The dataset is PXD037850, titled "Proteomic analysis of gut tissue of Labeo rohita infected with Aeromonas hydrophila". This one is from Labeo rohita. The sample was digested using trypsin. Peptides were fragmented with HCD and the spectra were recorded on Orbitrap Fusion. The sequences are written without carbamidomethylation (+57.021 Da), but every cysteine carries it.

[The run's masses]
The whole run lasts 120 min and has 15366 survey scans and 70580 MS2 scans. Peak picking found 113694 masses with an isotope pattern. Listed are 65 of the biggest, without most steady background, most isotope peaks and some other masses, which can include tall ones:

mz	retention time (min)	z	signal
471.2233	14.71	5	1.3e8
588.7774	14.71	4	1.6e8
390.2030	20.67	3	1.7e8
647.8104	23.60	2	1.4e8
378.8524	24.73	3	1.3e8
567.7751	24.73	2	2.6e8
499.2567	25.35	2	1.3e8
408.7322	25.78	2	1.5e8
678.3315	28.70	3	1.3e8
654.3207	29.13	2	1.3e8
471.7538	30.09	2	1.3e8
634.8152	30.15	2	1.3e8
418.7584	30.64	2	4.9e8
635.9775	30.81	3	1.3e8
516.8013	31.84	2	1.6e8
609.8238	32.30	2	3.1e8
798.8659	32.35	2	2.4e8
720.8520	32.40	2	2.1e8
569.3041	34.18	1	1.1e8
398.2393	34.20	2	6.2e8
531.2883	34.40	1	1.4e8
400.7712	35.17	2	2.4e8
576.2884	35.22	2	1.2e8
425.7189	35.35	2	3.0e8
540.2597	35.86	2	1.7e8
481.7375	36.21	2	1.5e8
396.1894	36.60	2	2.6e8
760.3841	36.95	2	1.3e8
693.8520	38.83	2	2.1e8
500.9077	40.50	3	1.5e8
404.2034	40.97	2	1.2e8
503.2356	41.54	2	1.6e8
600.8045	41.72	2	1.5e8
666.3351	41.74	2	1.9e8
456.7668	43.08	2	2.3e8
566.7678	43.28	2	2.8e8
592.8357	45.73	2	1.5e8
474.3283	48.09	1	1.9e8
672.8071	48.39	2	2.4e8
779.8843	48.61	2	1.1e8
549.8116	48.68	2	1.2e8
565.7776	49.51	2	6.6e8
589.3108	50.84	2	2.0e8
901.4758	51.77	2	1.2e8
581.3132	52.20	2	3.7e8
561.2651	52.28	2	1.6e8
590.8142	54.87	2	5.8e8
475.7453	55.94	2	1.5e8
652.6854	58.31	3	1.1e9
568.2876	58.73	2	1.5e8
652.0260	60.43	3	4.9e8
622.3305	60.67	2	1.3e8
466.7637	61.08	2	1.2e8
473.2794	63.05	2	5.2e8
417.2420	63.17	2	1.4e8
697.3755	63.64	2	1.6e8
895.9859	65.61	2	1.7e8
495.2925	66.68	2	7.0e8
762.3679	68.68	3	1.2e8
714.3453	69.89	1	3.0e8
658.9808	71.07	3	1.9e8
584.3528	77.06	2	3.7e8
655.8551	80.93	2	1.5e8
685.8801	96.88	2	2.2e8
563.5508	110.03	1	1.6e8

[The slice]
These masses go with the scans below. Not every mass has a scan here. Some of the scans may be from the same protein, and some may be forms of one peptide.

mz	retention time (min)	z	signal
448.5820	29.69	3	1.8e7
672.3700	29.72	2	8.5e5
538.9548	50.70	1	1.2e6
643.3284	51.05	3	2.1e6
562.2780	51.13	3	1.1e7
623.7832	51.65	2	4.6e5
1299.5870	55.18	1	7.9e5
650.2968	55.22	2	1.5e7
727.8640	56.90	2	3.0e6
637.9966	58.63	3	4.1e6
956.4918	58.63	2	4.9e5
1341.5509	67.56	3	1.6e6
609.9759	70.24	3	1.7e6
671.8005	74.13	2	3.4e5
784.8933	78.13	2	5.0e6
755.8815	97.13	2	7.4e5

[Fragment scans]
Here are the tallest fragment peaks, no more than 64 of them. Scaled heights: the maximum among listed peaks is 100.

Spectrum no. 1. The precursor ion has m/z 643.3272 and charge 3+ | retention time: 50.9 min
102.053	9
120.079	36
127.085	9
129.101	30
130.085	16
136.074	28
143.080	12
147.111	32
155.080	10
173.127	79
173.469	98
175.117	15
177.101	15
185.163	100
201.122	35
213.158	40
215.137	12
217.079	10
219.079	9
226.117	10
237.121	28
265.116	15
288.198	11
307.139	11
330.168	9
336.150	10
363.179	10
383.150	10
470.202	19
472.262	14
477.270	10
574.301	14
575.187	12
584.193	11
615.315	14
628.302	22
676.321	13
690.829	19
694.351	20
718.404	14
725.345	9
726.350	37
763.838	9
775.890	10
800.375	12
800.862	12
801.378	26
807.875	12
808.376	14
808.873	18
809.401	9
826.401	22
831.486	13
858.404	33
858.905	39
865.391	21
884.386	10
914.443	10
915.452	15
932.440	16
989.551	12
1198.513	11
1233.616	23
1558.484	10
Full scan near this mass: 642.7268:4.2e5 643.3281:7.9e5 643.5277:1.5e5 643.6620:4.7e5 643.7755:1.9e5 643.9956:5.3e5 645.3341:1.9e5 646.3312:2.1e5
Fragment ions: 102.053 is imm. E | 129.101 is y1-H2O | 130.085 is y1-NH3 | 136.074 is imm. Y | 147.111 is y1 | 185.163 is a2 | 213.158 is b2 | 336.150 is int TYA | 477.270 is b4 | 690.829 is y12++ | 694.351 is y13-CH4SO++ | 718.404 is y6 | 726.350 is y13++ | 807.875 is y14++ | 808.376 is y14++ isotope | 808.873 is y14++ 2nd isotope | 826.401 is y15-CH4SO++ | 831.486 is y7 | 858.404 is y15++ | 858.905 is y15++ isotope | 989.551 is y9 | 1233.616 is y11
Assignment: VLTYAM(ox)EDSAINKDTLK [very strong]
Source protein: Protein disulfide-isomerase (H4Q32_005533, A0ABQ8N100)

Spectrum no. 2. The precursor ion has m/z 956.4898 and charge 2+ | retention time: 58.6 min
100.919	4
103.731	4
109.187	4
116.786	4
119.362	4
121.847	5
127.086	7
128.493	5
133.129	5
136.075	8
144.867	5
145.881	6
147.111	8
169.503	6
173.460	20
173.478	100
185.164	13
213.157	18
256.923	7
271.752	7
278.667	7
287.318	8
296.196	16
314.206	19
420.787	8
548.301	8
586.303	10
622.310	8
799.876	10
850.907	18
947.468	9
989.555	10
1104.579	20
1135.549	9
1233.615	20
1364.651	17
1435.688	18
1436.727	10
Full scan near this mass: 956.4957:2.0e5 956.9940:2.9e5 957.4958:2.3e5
Compared with scan 1, this peptide measures about 15.99 Da lighter. The peaks in common include that scan's b2, y1, y9 and y11. Moved by the same mass, divided by the ion's charge: scan 1's y14++ to 799.876.
Fragment ions: 136.075 is imm. Y | 147.111 is y1 | 185.164 is a2 | 213.157 is b2 | 296.196 is b3-H2O | 314.206 is b3 | 548.301 is b5 | 799.876 is y14++ | 947.468 is parent-H2O++ | 989.555 is y9 | 1104.579 is y10 | 1233.615 is y11 | 1364.651 is y12 | 1435.688 is y13
Assignment: VLTYAMEDSAINKDTLK [very strong]
Source protein: Protein disulfide-isomerase (H4Q32_005533, A0ABQ8N100)

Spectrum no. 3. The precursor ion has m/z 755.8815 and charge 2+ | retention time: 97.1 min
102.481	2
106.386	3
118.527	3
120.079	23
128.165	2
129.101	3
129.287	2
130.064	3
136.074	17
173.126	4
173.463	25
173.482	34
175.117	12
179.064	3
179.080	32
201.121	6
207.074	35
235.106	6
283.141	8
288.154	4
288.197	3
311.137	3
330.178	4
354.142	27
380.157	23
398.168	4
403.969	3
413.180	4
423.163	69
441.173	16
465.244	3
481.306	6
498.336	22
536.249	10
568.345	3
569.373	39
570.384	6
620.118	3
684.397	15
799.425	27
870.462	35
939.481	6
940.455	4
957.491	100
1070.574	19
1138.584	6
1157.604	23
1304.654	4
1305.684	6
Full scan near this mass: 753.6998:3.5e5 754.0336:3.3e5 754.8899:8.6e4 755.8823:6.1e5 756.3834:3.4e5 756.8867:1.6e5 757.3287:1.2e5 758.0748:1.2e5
Fragment ions: 120.079 is imm. F | 136.074 is imm. Y | 173.126 is int SI-CO | 175.117 is y1 | 179.080 is a1 | 201.121 is int SI | 207.074 is b1 | 235.106 is int FS | 288.154 is int SIS | 288.197 is y2 | 354.142 is b2 | 413.180 is a3 | 423.163 is b3-H2O | 441.173 is b3 | 481.306 is y4-NH3 | 498.336 is y4 | 536.249 is b4-H2O | 569.373 is y5 | 684.397 is y6 | 799.425 is y7 | 870.462 is y8 | 939.481 is y9-H2O | 957.491 is y9 | 1070.574 is y10 | 1157.604 is y11
Assignment: (carb)-YFSISADDAPIIR [strong]
Source protein: Protein disulfide-isomerase (H4Q32_005533, A0ABQ8N100)

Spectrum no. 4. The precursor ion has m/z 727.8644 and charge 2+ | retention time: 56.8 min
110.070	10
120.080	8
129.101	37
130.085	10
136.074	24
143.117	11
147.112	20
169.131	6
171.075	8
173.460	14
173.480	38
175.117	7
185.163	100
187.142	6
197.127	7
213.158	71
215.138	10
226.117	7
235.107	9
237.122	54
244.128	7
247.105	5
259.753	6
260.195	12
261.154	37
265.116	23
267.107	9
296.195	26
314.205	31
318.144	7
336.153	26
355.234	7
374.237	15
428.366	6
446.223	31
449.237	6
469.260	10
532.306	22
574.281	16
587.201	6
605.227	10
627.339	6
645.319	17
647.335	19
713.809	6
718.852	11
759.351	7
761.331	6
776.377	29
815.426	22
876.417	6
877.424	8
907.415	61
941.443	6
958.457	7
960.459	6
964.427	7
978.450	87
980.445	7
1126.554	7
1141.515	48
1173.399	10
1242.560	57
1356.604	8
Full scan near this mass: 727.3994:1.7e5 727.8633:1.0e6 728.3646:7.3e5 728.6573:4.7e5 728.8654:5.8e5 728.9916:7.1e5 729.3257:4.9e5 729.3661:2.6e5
Against scan 2, the neutral mass is about 457.25 Da lighter. Recurring here: that scan's b2, b3 and y1. Shifted by that mass: that scan's y9 to 532.306 (y5 here), y10 to 647.335 (y6 here), y11 to 776.377 (y7 here), y12 to 907.415 (y8 here), y13 to 978.450 (y9 here).
Fragment ions: 129.101 is y1-H2O | 130.085 is y1-NH3 | 136.074 is imm. Y | 147.112 is y1 | 185.163 is a2 | 187.142 is int LT-CO | 197.127 is int LT-H2O | 213.158 is b2 | 215.138 is int LT | 235.107 is int YA | 237.122 is int TY-CO | 244.128 is y2-NH3 | 247.105 is int TY-H2O | 261.154 is y2 | 265.116 is int TY | 296.195 is b3-H2O | 314.205 is b3 | 318.144 is int TYA-H2O | 336.153 is int TYA | 374.237 is y3 | 449.237 is int LTYA | 532.306 is y5 | 647.335 is y6 | 718.852 is parent-H2O++ | 759.351 is y7-NH3 | 776.377 is y7 | 907.415 is y8 | 978.450 is y9 | 1141.515 is y10 | 1242.560 is y11
Assignment: VLTYAMEDSAINK [very strong]
Source protein: Protein disulfide-isomerase (H4Q32_005533, A0ABQ8N100)

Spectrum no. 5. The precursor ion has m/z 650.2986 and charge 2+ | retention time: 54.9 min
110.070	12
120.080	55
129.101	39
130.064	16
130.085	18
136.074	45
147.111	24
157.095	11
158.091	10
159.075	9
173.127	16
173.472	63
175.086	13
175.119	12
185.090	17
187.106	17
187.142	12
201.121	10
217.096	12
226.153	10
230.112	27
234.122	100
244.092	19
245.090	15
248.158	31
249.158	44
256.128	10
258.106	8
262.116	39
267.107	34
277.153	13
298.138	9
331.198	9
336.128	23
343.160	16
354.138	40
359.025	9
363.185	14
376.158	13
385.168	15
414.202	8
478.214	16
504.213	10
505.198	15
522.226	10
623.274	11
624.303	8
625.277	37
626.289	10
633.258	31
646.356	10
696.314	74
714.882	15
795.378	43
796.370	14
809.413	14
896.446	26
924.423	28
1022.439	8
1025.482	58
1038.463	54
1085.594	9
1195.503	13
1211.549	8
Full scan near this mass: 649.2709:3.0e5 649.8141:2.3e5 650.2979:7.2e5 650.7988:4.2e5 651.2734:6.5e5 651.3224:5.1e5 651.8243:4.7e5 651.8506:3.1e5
Fragment ions: 120.080 is imm. F | 129.101 is y1-H2O | 130.085 is y1-NH3 | 147.111 is y1 | 234.122 is a2 | 245.090 is b2-NH3 | 248.158 is y2 | 262.116 is b2 | 343.160 is int NEV | 363.185 is y3 | 376.158 is b3 | 478.214 is y4 | 505.198 is b4 | 625.277 is y5 | 696.314 is y6 | 795.378 is y7 | 924.423 is y8 | 1038.463 is y9
Assignment: NFNEVAFDDTK [very strong]
Source protein: Protein disulfide-isomerase (H4Q32_005533, A0ABQ8N100)

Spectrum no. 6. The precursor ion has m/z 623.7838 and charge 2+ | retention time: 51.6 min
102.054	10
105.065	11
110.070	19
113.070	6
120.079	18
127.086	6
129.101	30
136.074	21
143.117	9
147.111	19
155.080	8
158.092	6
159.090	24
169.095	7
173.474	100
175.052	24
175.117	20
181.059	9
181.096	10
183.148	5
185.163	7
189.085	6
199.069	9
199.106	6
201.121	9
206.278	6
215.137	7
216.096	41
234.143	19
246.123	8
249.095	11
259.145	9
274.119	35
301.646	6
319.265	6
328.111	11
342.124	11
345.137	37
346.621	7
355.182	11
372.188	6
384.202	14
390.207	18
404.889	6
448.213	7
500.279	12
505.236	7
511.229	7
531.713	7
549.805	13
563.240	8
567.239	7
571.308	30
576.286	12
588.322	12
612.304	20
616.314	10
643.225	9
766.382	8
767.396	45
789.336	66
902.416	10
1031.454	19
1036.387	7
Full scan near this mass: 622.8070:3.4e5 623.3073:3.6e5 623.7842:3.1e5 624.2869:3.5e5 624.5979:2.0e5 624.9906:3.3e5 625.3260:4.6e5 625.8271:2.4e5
Fragment ions: 102.054 is imm. E | 129.101 is y1-H2O | 147.111 is y1 | 159.090 is imm. W | 199.069 is b2-NH3 | 216.096 is b2 | 328.111 is b3-NH3 | 342.124 is int PED | 345.137 is b3 | 448.213 is y3 | 563.240 is y4 | 643.225 is int PEDWD | 789.336 is y6 | 902.416 is y7 | 1031.454 is y8
Assignment: SQEIPEDWDK [very strong]
Source protein: Protein disulfide-isomerase (H4Q32_005533, A0ABQ8N100)

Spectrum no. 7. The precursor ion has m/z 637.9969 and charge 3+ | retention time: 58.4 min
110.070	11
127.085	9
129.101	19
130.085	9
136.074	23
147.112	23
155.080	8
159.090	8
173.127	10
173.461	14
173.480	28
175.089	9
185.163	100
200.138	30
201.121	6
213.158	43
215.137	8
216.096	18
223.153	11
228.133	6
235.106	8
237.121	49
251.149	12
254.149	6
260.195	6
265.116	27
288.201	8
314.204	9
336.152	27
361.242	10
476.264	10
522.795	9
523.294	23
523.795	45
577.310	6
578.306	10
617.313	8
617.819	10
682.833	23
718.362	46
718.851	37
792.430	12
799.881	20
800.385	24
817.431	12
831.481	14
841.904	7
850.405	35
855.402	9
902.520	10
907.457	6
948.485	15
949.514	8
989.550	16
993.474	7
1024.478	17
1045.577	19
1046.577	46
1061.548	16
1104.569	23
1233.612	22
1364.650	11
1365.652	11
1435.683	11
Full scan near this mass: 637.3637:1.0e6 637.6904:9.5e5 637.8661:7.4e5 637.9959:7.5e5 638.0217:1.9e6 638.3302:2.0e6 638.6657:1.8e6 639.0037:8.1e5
Same neutral mass as scan 2, at another charge and at about the same time. Recurring here: that scan's b3, y1, y9, y10, y11, y12, y13 and y14++.
Fragment ions: 129.101 is y1-H2O | 130.085 is y1-NH3 | 136.074 is imm. Y | 147.112 is y1 | 185.163 is a2 | 200.138 is int IN-CO | 213.158 is b2 | 215.137 is int LT | 228.133 is int IN | 235.106 is int YA | 237.121 is int TY-CO | 260.195 is y2 | 265.116 is int TY | 314.204 is b3 | 336.152 is int TYA | 361.242 is y3 | 476.264 is y4 | 617.313 is y11++ | 617.819 is y11++ isotope | 682.833 is y12++ | 718.362 is y13++ | 718.851 is b13++ | 799.881 is y14++ | 800.385 is y14++ isotope | 831.481 is y7 | 841.904 is y15-NH3++ | 850.405 is y15++ | 902.520 is y8 | 989.550 is y9 | 1104.569 is y10 | 1233.612 is y11 | 1364.650 is y12 | 1365.652 is y12 isotope | 1435.683 is y13
Assignment: VLTYAMEDSAINKDTLK [very strong]
Source protein: Protein disulfide-isomerase (H4Q32_005533, A0ABQ8N100)

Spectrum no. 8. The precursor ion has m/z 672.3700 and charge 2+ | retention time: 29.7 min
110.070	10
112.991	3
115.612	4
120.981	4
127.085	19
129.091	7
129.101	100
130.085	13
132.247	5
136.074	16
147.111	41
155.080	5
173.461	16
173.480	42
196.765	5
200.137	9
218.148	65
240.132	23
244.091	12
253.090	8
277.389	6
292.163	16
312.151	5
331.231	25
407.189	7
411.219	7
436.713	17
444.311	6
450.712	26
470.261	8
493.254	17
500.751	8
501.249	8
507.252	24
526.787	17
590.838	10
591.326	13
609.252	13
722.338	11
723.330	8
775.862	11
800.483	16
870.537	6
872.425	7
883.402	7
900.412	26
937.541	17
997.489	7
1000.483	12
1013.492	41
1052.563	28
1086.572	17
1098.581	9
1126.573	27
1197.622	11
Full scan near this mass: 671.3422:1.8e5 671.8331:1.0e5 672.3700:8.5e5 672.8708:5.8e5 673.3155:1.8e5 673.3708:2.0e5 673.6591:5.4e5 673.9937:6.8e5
Fragment ions: 110.070 is imm. H | 129.101 is y1-H2O | 130.085 is y1-NH3 | 136.074 is imm. Y | 147.111 is y1 | 200.137 is y2-H2O | 218.148 is y2 | 244.091 is int EN | 253.090 is int DH | 292.163 is b2 | 331.231 is y3 | 407.189 is b3 | 444.311 is y4 | 450.712 is b7++ | 470.261 is int ENII | 507.252 is b8++ | 526.787 is y9++ | 590.838 is y10++ | 800.483 is y7 | 872.425 is a7 | 900.412 is b7 | 937.541 is y8 | 1013.492 is b8 | 1052.563 is y9 | 1098.581 is a9 | 1126.573 is b9 | 1197.622 is b10
Assignment: YKDHENIIIAK [very strong]
Source protein: Protein disulfide-isomerase (H4Q32_005533, A0ABQ8N100)

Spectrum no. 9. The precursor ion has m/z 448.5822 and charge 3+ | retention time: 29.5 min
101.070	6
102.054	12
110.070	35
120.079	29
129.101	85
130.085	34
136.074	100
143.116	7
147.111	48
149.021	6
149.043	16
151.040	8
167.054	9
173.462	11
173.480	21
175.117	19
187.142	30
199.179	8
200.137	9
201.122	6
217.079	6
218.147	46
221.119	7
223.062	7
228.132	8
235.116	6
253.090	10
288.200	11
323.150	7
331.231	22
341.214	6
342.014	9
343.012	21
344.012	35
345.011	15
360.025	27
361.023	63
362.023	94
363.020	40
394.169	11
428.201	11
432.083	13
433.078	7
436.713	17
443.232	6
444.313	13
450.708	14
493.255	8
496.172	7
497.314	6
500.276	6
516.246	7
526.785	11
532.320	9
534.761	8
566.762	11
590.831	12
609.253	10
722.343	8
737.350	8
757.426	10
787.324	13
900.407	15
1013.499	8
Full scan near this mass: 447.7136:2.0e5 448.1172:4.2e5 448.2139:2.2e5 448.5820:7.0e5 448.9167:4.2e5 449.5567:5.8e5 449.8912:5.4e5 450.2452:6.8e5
Same neutral mass as scan 8, at another charge and at about the same time. Shared peaks include that scan's b7++, b8, y1, y2, y3, y4, y9++ and y10++.
Fragment ions: 102.054 is imm. E | 110.070 is imm. H | 129.101 is y1-H2O | 130.085 is y1-NH3 | 136.074 is imm. Y | 147.111 is y1 | 200.137 is y2-H2O | 201.122 is y2-NH3 | 218.147 is y2 | 331.231 is y3 | 341.214 is int NII | 394.169 is b6++ | 444.313 is y4 | 450.708 is b7++ | 496.172 is int DHEN | 526.785 is y9++ | 590.831 is y10++ | 787.324 is b6 | 900.407 is b7 | 1013.499 is b8
Assignment: YKDHENIIIAK [very strong]
Source protein: Protein disulfide-isomerase (H4Q32_005533, A0ABQ8N100)

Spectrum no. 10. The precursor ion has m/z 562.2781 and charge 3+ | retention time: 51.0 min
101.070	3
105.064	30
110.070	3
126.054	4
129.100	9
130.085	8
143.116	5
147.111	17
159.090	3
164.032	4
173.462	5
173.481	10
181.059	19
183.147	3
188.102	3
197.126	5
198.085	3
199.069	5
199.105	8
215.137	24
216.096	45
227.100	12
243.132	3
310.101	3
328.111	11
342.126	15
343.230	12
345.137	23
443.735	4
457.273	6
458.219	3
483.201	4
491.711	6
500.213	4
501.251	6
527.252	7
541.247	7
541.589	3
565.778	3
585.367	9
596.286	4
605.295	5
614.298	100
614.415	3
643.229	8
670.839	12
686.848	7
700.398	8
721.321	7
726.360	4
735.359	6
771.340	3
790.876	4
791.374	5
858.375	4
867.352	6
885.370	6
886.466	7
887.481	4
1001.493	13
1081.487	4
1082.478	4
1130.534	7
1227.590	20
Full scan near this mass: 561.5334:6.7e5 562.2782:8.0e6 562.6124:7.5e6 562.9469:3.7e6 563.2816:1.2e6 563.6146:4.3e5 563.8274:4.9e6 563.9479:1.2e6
Compared with scan 6, this peptide measures about 438.26 Da heavier. Recurring here: that scan's b2, b3 and y1. Moved by the same mass: scan 6's y3 to 886.466 (y7 here), y4 to 1001.493 (y8 here), y6 to 1227.590 (y10 here).
Fragment ions: 101.070 is imm. Q | 129.100 is y1-H2O | 130.085 is y1-NH3 | 147.111 is y1 | 159.090 is imm. W | 188.102 is a2 | 197.126 is int PV | 198.085 is b2-H2O | 199.069 is b2-NH3 | 199.105 is int PE-CO | 215.137 is int EI-CO | 216.096 is b2 | 227.100 is int PE | 243.132 is int EI | 328.111 is b3-NH3 | 342.126 is int PED | 343.230 is y3 | 345.137 is b3 | 443.735 is y7++ | 457.273 is y4 | 458.219 is b4 | 501.251 is y8++ | 565.778 is y9++ | 585.367 is y5 | 605.295 is y10-H2O++ | 614.298 is y10++ | 643.229 is int PEDWD | 670.839 is y11++ | 700.398 is y6 | 726.360 is y12-H2O++ | 735.359 is y12++ | 790.876 is y13-NH3++ | 791.374 is y13-NH3++ isotope | 886.466 is y7 | 1001.493 is y8 | 1130.534 is y9 | 1227.590 is y10
Assignment: SQEIPEDWDKNPVK [very strong]
Source protein: Protein disulfide-isomerase (H4Q32_005533, A0ABQ8N100)

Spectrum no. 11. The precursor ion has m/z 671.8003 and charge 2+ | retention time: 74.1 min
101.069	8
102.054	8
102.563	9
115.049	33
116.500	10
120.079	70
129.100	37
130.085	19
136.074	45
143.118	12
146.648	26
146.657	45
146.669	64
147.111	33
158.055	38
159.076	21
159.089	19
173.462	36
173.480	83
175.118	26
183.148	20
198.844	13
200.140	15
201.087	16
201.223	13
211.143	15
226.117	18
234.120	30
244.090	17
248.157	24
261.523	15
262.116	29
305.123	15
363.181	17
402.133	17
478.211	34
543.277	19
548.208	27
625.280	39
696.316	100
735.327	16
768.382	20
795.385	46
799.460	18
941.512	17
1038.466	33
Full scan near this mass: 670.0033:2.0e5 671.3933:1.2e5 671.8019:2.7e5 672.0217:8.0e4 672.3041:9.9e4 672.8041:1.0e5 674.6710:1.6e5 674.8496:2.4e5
Relative to scan 5, this peptide measures about 43.00 Da heavier. Shared peaks include scan 5's y1, y2, y3, y4, y5, y6, y7 and y9. Moved by the same mass: scan 5's b2 to 305.123, b4 to 548.208.
Fragment ions: 102.054 is imm. E | 120.079 is imm. F | 129.100 is y1-H2O | 130.085 is y1-NH3 | 147.111 is y1 | 158.055 is b1 | 248.157 is y2 | 305.123 is b2 | 363.181 is y3 | 402.133 is b3-NH3 | 478.211 is y4 | 548.208 is b4 | 625.280 is y5 | 696.316 is y6 | 795.385 is y7 | 1038.466 is y9
Assignment: (carb)-NFNEVAFDDTK [strong]
Source protein: Protein disulfide-isomerase (H4Q32_005533, A0ABQ8N100)

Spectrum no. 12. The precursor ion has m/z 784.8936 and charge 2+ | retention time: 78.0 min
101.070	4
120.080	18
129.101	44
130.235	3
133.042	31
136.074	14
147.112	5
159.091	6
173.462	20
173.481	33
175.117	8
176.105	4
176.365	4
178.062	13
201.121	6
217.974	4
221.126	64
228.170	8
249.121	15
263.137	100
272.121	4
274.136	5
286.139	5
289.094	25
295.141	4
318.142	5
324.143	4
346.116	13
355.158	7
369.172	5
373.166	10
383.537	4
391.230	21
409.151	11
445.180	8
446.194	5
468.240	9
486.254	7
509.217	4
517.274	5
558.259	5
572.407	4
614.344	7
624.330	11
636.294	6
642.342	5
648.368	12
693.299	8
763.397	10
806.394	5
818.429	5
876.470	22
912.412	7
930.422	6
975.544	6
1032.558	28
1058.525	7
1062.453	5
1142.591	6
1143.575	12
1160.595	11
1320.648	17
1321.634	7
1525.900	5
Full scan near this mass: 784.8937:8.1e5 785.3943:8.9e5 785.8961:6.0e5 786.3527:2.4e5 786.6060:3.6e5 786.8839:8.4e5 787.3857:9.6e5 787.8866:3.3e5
Fragment ions: 101.070 is imm. Q | 120.080 is imm. F | 133.042 is imm. C(cam) | 201.121 is int TV | 221.126 is a2 | 228.170 is int VK | 249.121 is b2 | 263.137 is y2 | 286.139 is int LDG | 289.094 is int CQ | 346.116 is int CQG | 373.166 is int DGTV | 391.230 is y3 | 409.151 is b3 | 445.180 is int CQGV | 648.368 is y6 | 693.299 is b6 | 763.397 is y7 | 806.394 is b7 | 876.470 is y8 | 975.544 is y9 | 1032.558 is y10 | 1062.453 is b10-NH3 | 1320.648 is y12
Assignment: TFCQGVLDGTVKPF [very strong]
Source protein: Protein disulfide-isomerase (H4Q32_005533, A0ABQ8N100)

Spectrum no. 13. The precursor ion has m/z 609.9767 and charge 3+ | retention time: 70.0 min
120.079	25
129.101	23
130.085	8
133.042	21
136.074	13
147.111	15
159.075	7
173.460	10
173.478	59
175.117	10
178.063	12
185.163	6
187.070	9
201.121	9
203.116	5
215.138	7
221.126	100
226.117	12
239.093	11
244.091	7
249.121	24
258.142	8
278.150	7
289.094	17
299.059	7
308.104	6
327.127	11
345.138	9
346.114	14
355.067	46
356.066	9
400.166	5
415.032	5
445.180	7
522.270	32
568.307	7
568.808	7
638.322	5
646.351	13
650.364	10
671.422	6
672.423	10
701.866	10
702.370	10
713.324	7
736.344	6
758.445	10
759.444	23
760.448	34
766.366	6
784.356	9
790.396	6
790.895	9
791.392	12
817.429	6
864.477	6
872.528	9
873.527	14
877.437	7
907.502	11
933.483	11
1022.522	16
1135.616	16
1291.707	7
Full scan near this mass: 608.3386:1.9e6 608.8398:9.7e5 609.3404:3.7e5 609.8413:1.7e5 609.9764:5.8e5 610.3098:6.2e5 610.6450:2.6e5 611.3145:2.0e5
Compared with scan 12, the neutral mass is about 259.14 Da heavier. Recurring here: scan 12's b2. Moved by the same mass: that scan's y2 to 522.270 (y4 here), y3 to 650.364 (y5 here), y6 to 907.502 (y8 here), y7 to 1022.522 (y9 here), y8 to 1135.616 (y10 here).
Fragment ions: 120.079 is imm. F | 129.101 is y1-H2O | 130.085 is y1-NH3 | 133.042 is imm. C(cam) | 147.111 is y1 | 221.126 is a2 | 249.121 is b2 | 258.142 is int GTV | 278.150 is y2 | 346.114 is int CQG | 445.180 is int CQGV | 522.270 is y4 | 568.307 is y10++ | 568.808 is y10++ isotope | 646.351 is y12++ | 650.364 is y5 | 701.866 is y13-NH3++ | 702.370 is y13-NH3++ isotope | 790.396 is y14++ | 790.895 is y14++ isotope | 791.392 is y14++ 2nd isotope | 907.502 is y8 | 1022.522 is y9 | 1135.616 is y10 | 1291.707 is y12
Assignment: TFCQGVLDGTVKPFMK [very strong]
Source protein: Protein disulfide-isomerase (H4Q32_005533, A0ABQ8N100)

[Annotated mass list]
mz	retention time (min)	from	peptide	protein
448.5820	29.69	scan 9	YKDHENIIIAK	Protein disulfide-isomerase (A0ABQ8N100)
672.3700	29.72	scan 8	YKDHENIIIAK	Protein disulfide-isomerase (A0ABQ8N100)
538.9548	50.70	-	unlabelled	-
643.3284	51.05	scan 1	VLTYAM(ox)EDSAINKDTLK	Protein disulfide-isomerase (A0ABQ8N100)
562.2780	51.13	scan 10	SQEIPEDWDKNPVK	Protein disulfide-isomerase (A0ABQ8N100)
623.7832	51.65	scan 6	SQEIPEDWDK	Protein disulfide-isomerase (A0ABQ8N100)
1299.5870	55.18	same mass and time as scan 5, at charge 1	NFNEVAFDDTK	Protein disulfide-isomerase (A0ABQ8N100)
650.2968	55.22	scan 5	NFNEVAFDDTK	Protein disulfide-isomerase (A0ABQ8N100)
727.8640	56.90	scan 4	VLTYAMEDSAINK	Protein disulfide-isomerase (A0ABQ8N100)
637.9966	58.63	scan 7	VLTYAMEDSAINKDTLK	Protein disulfide-isomerase (A0ABQ8N100)
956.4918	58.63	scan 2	VLTYAMEDSAINKDTLK	Protein disulfide-isomerase (A0ABQ8N100)
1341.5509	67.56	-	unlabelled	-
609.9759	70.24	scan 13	TFCQGVLDGTVKPFMK	Protein disulfide-isomerase (A0ABQ8N100)
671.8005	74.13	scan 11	(carb)-NFNEVAFDDTK	Protein disulfide-isomerase (A0ABQ8N100)
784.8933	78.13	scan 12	TFCQGVLDGTVKPF	Protein disulfide-isomerase (A0ABQ8N100)
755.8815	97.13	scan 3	(carb)-YFSISADDAPIIR	Protein disulfide-isomerase (A0ABQ8N100)

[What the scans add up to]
- Scans 1, 2, 3, 4, 5, 6, 7, 8, 9, 10, 11, 12 and 13: 9 peptides of Protein disulfide-isomerase (H4Q32_005533, A0ABQ8N100). These scans cover residues 348-360, 367-413, 419-429 and 457-467 of its 587 residues.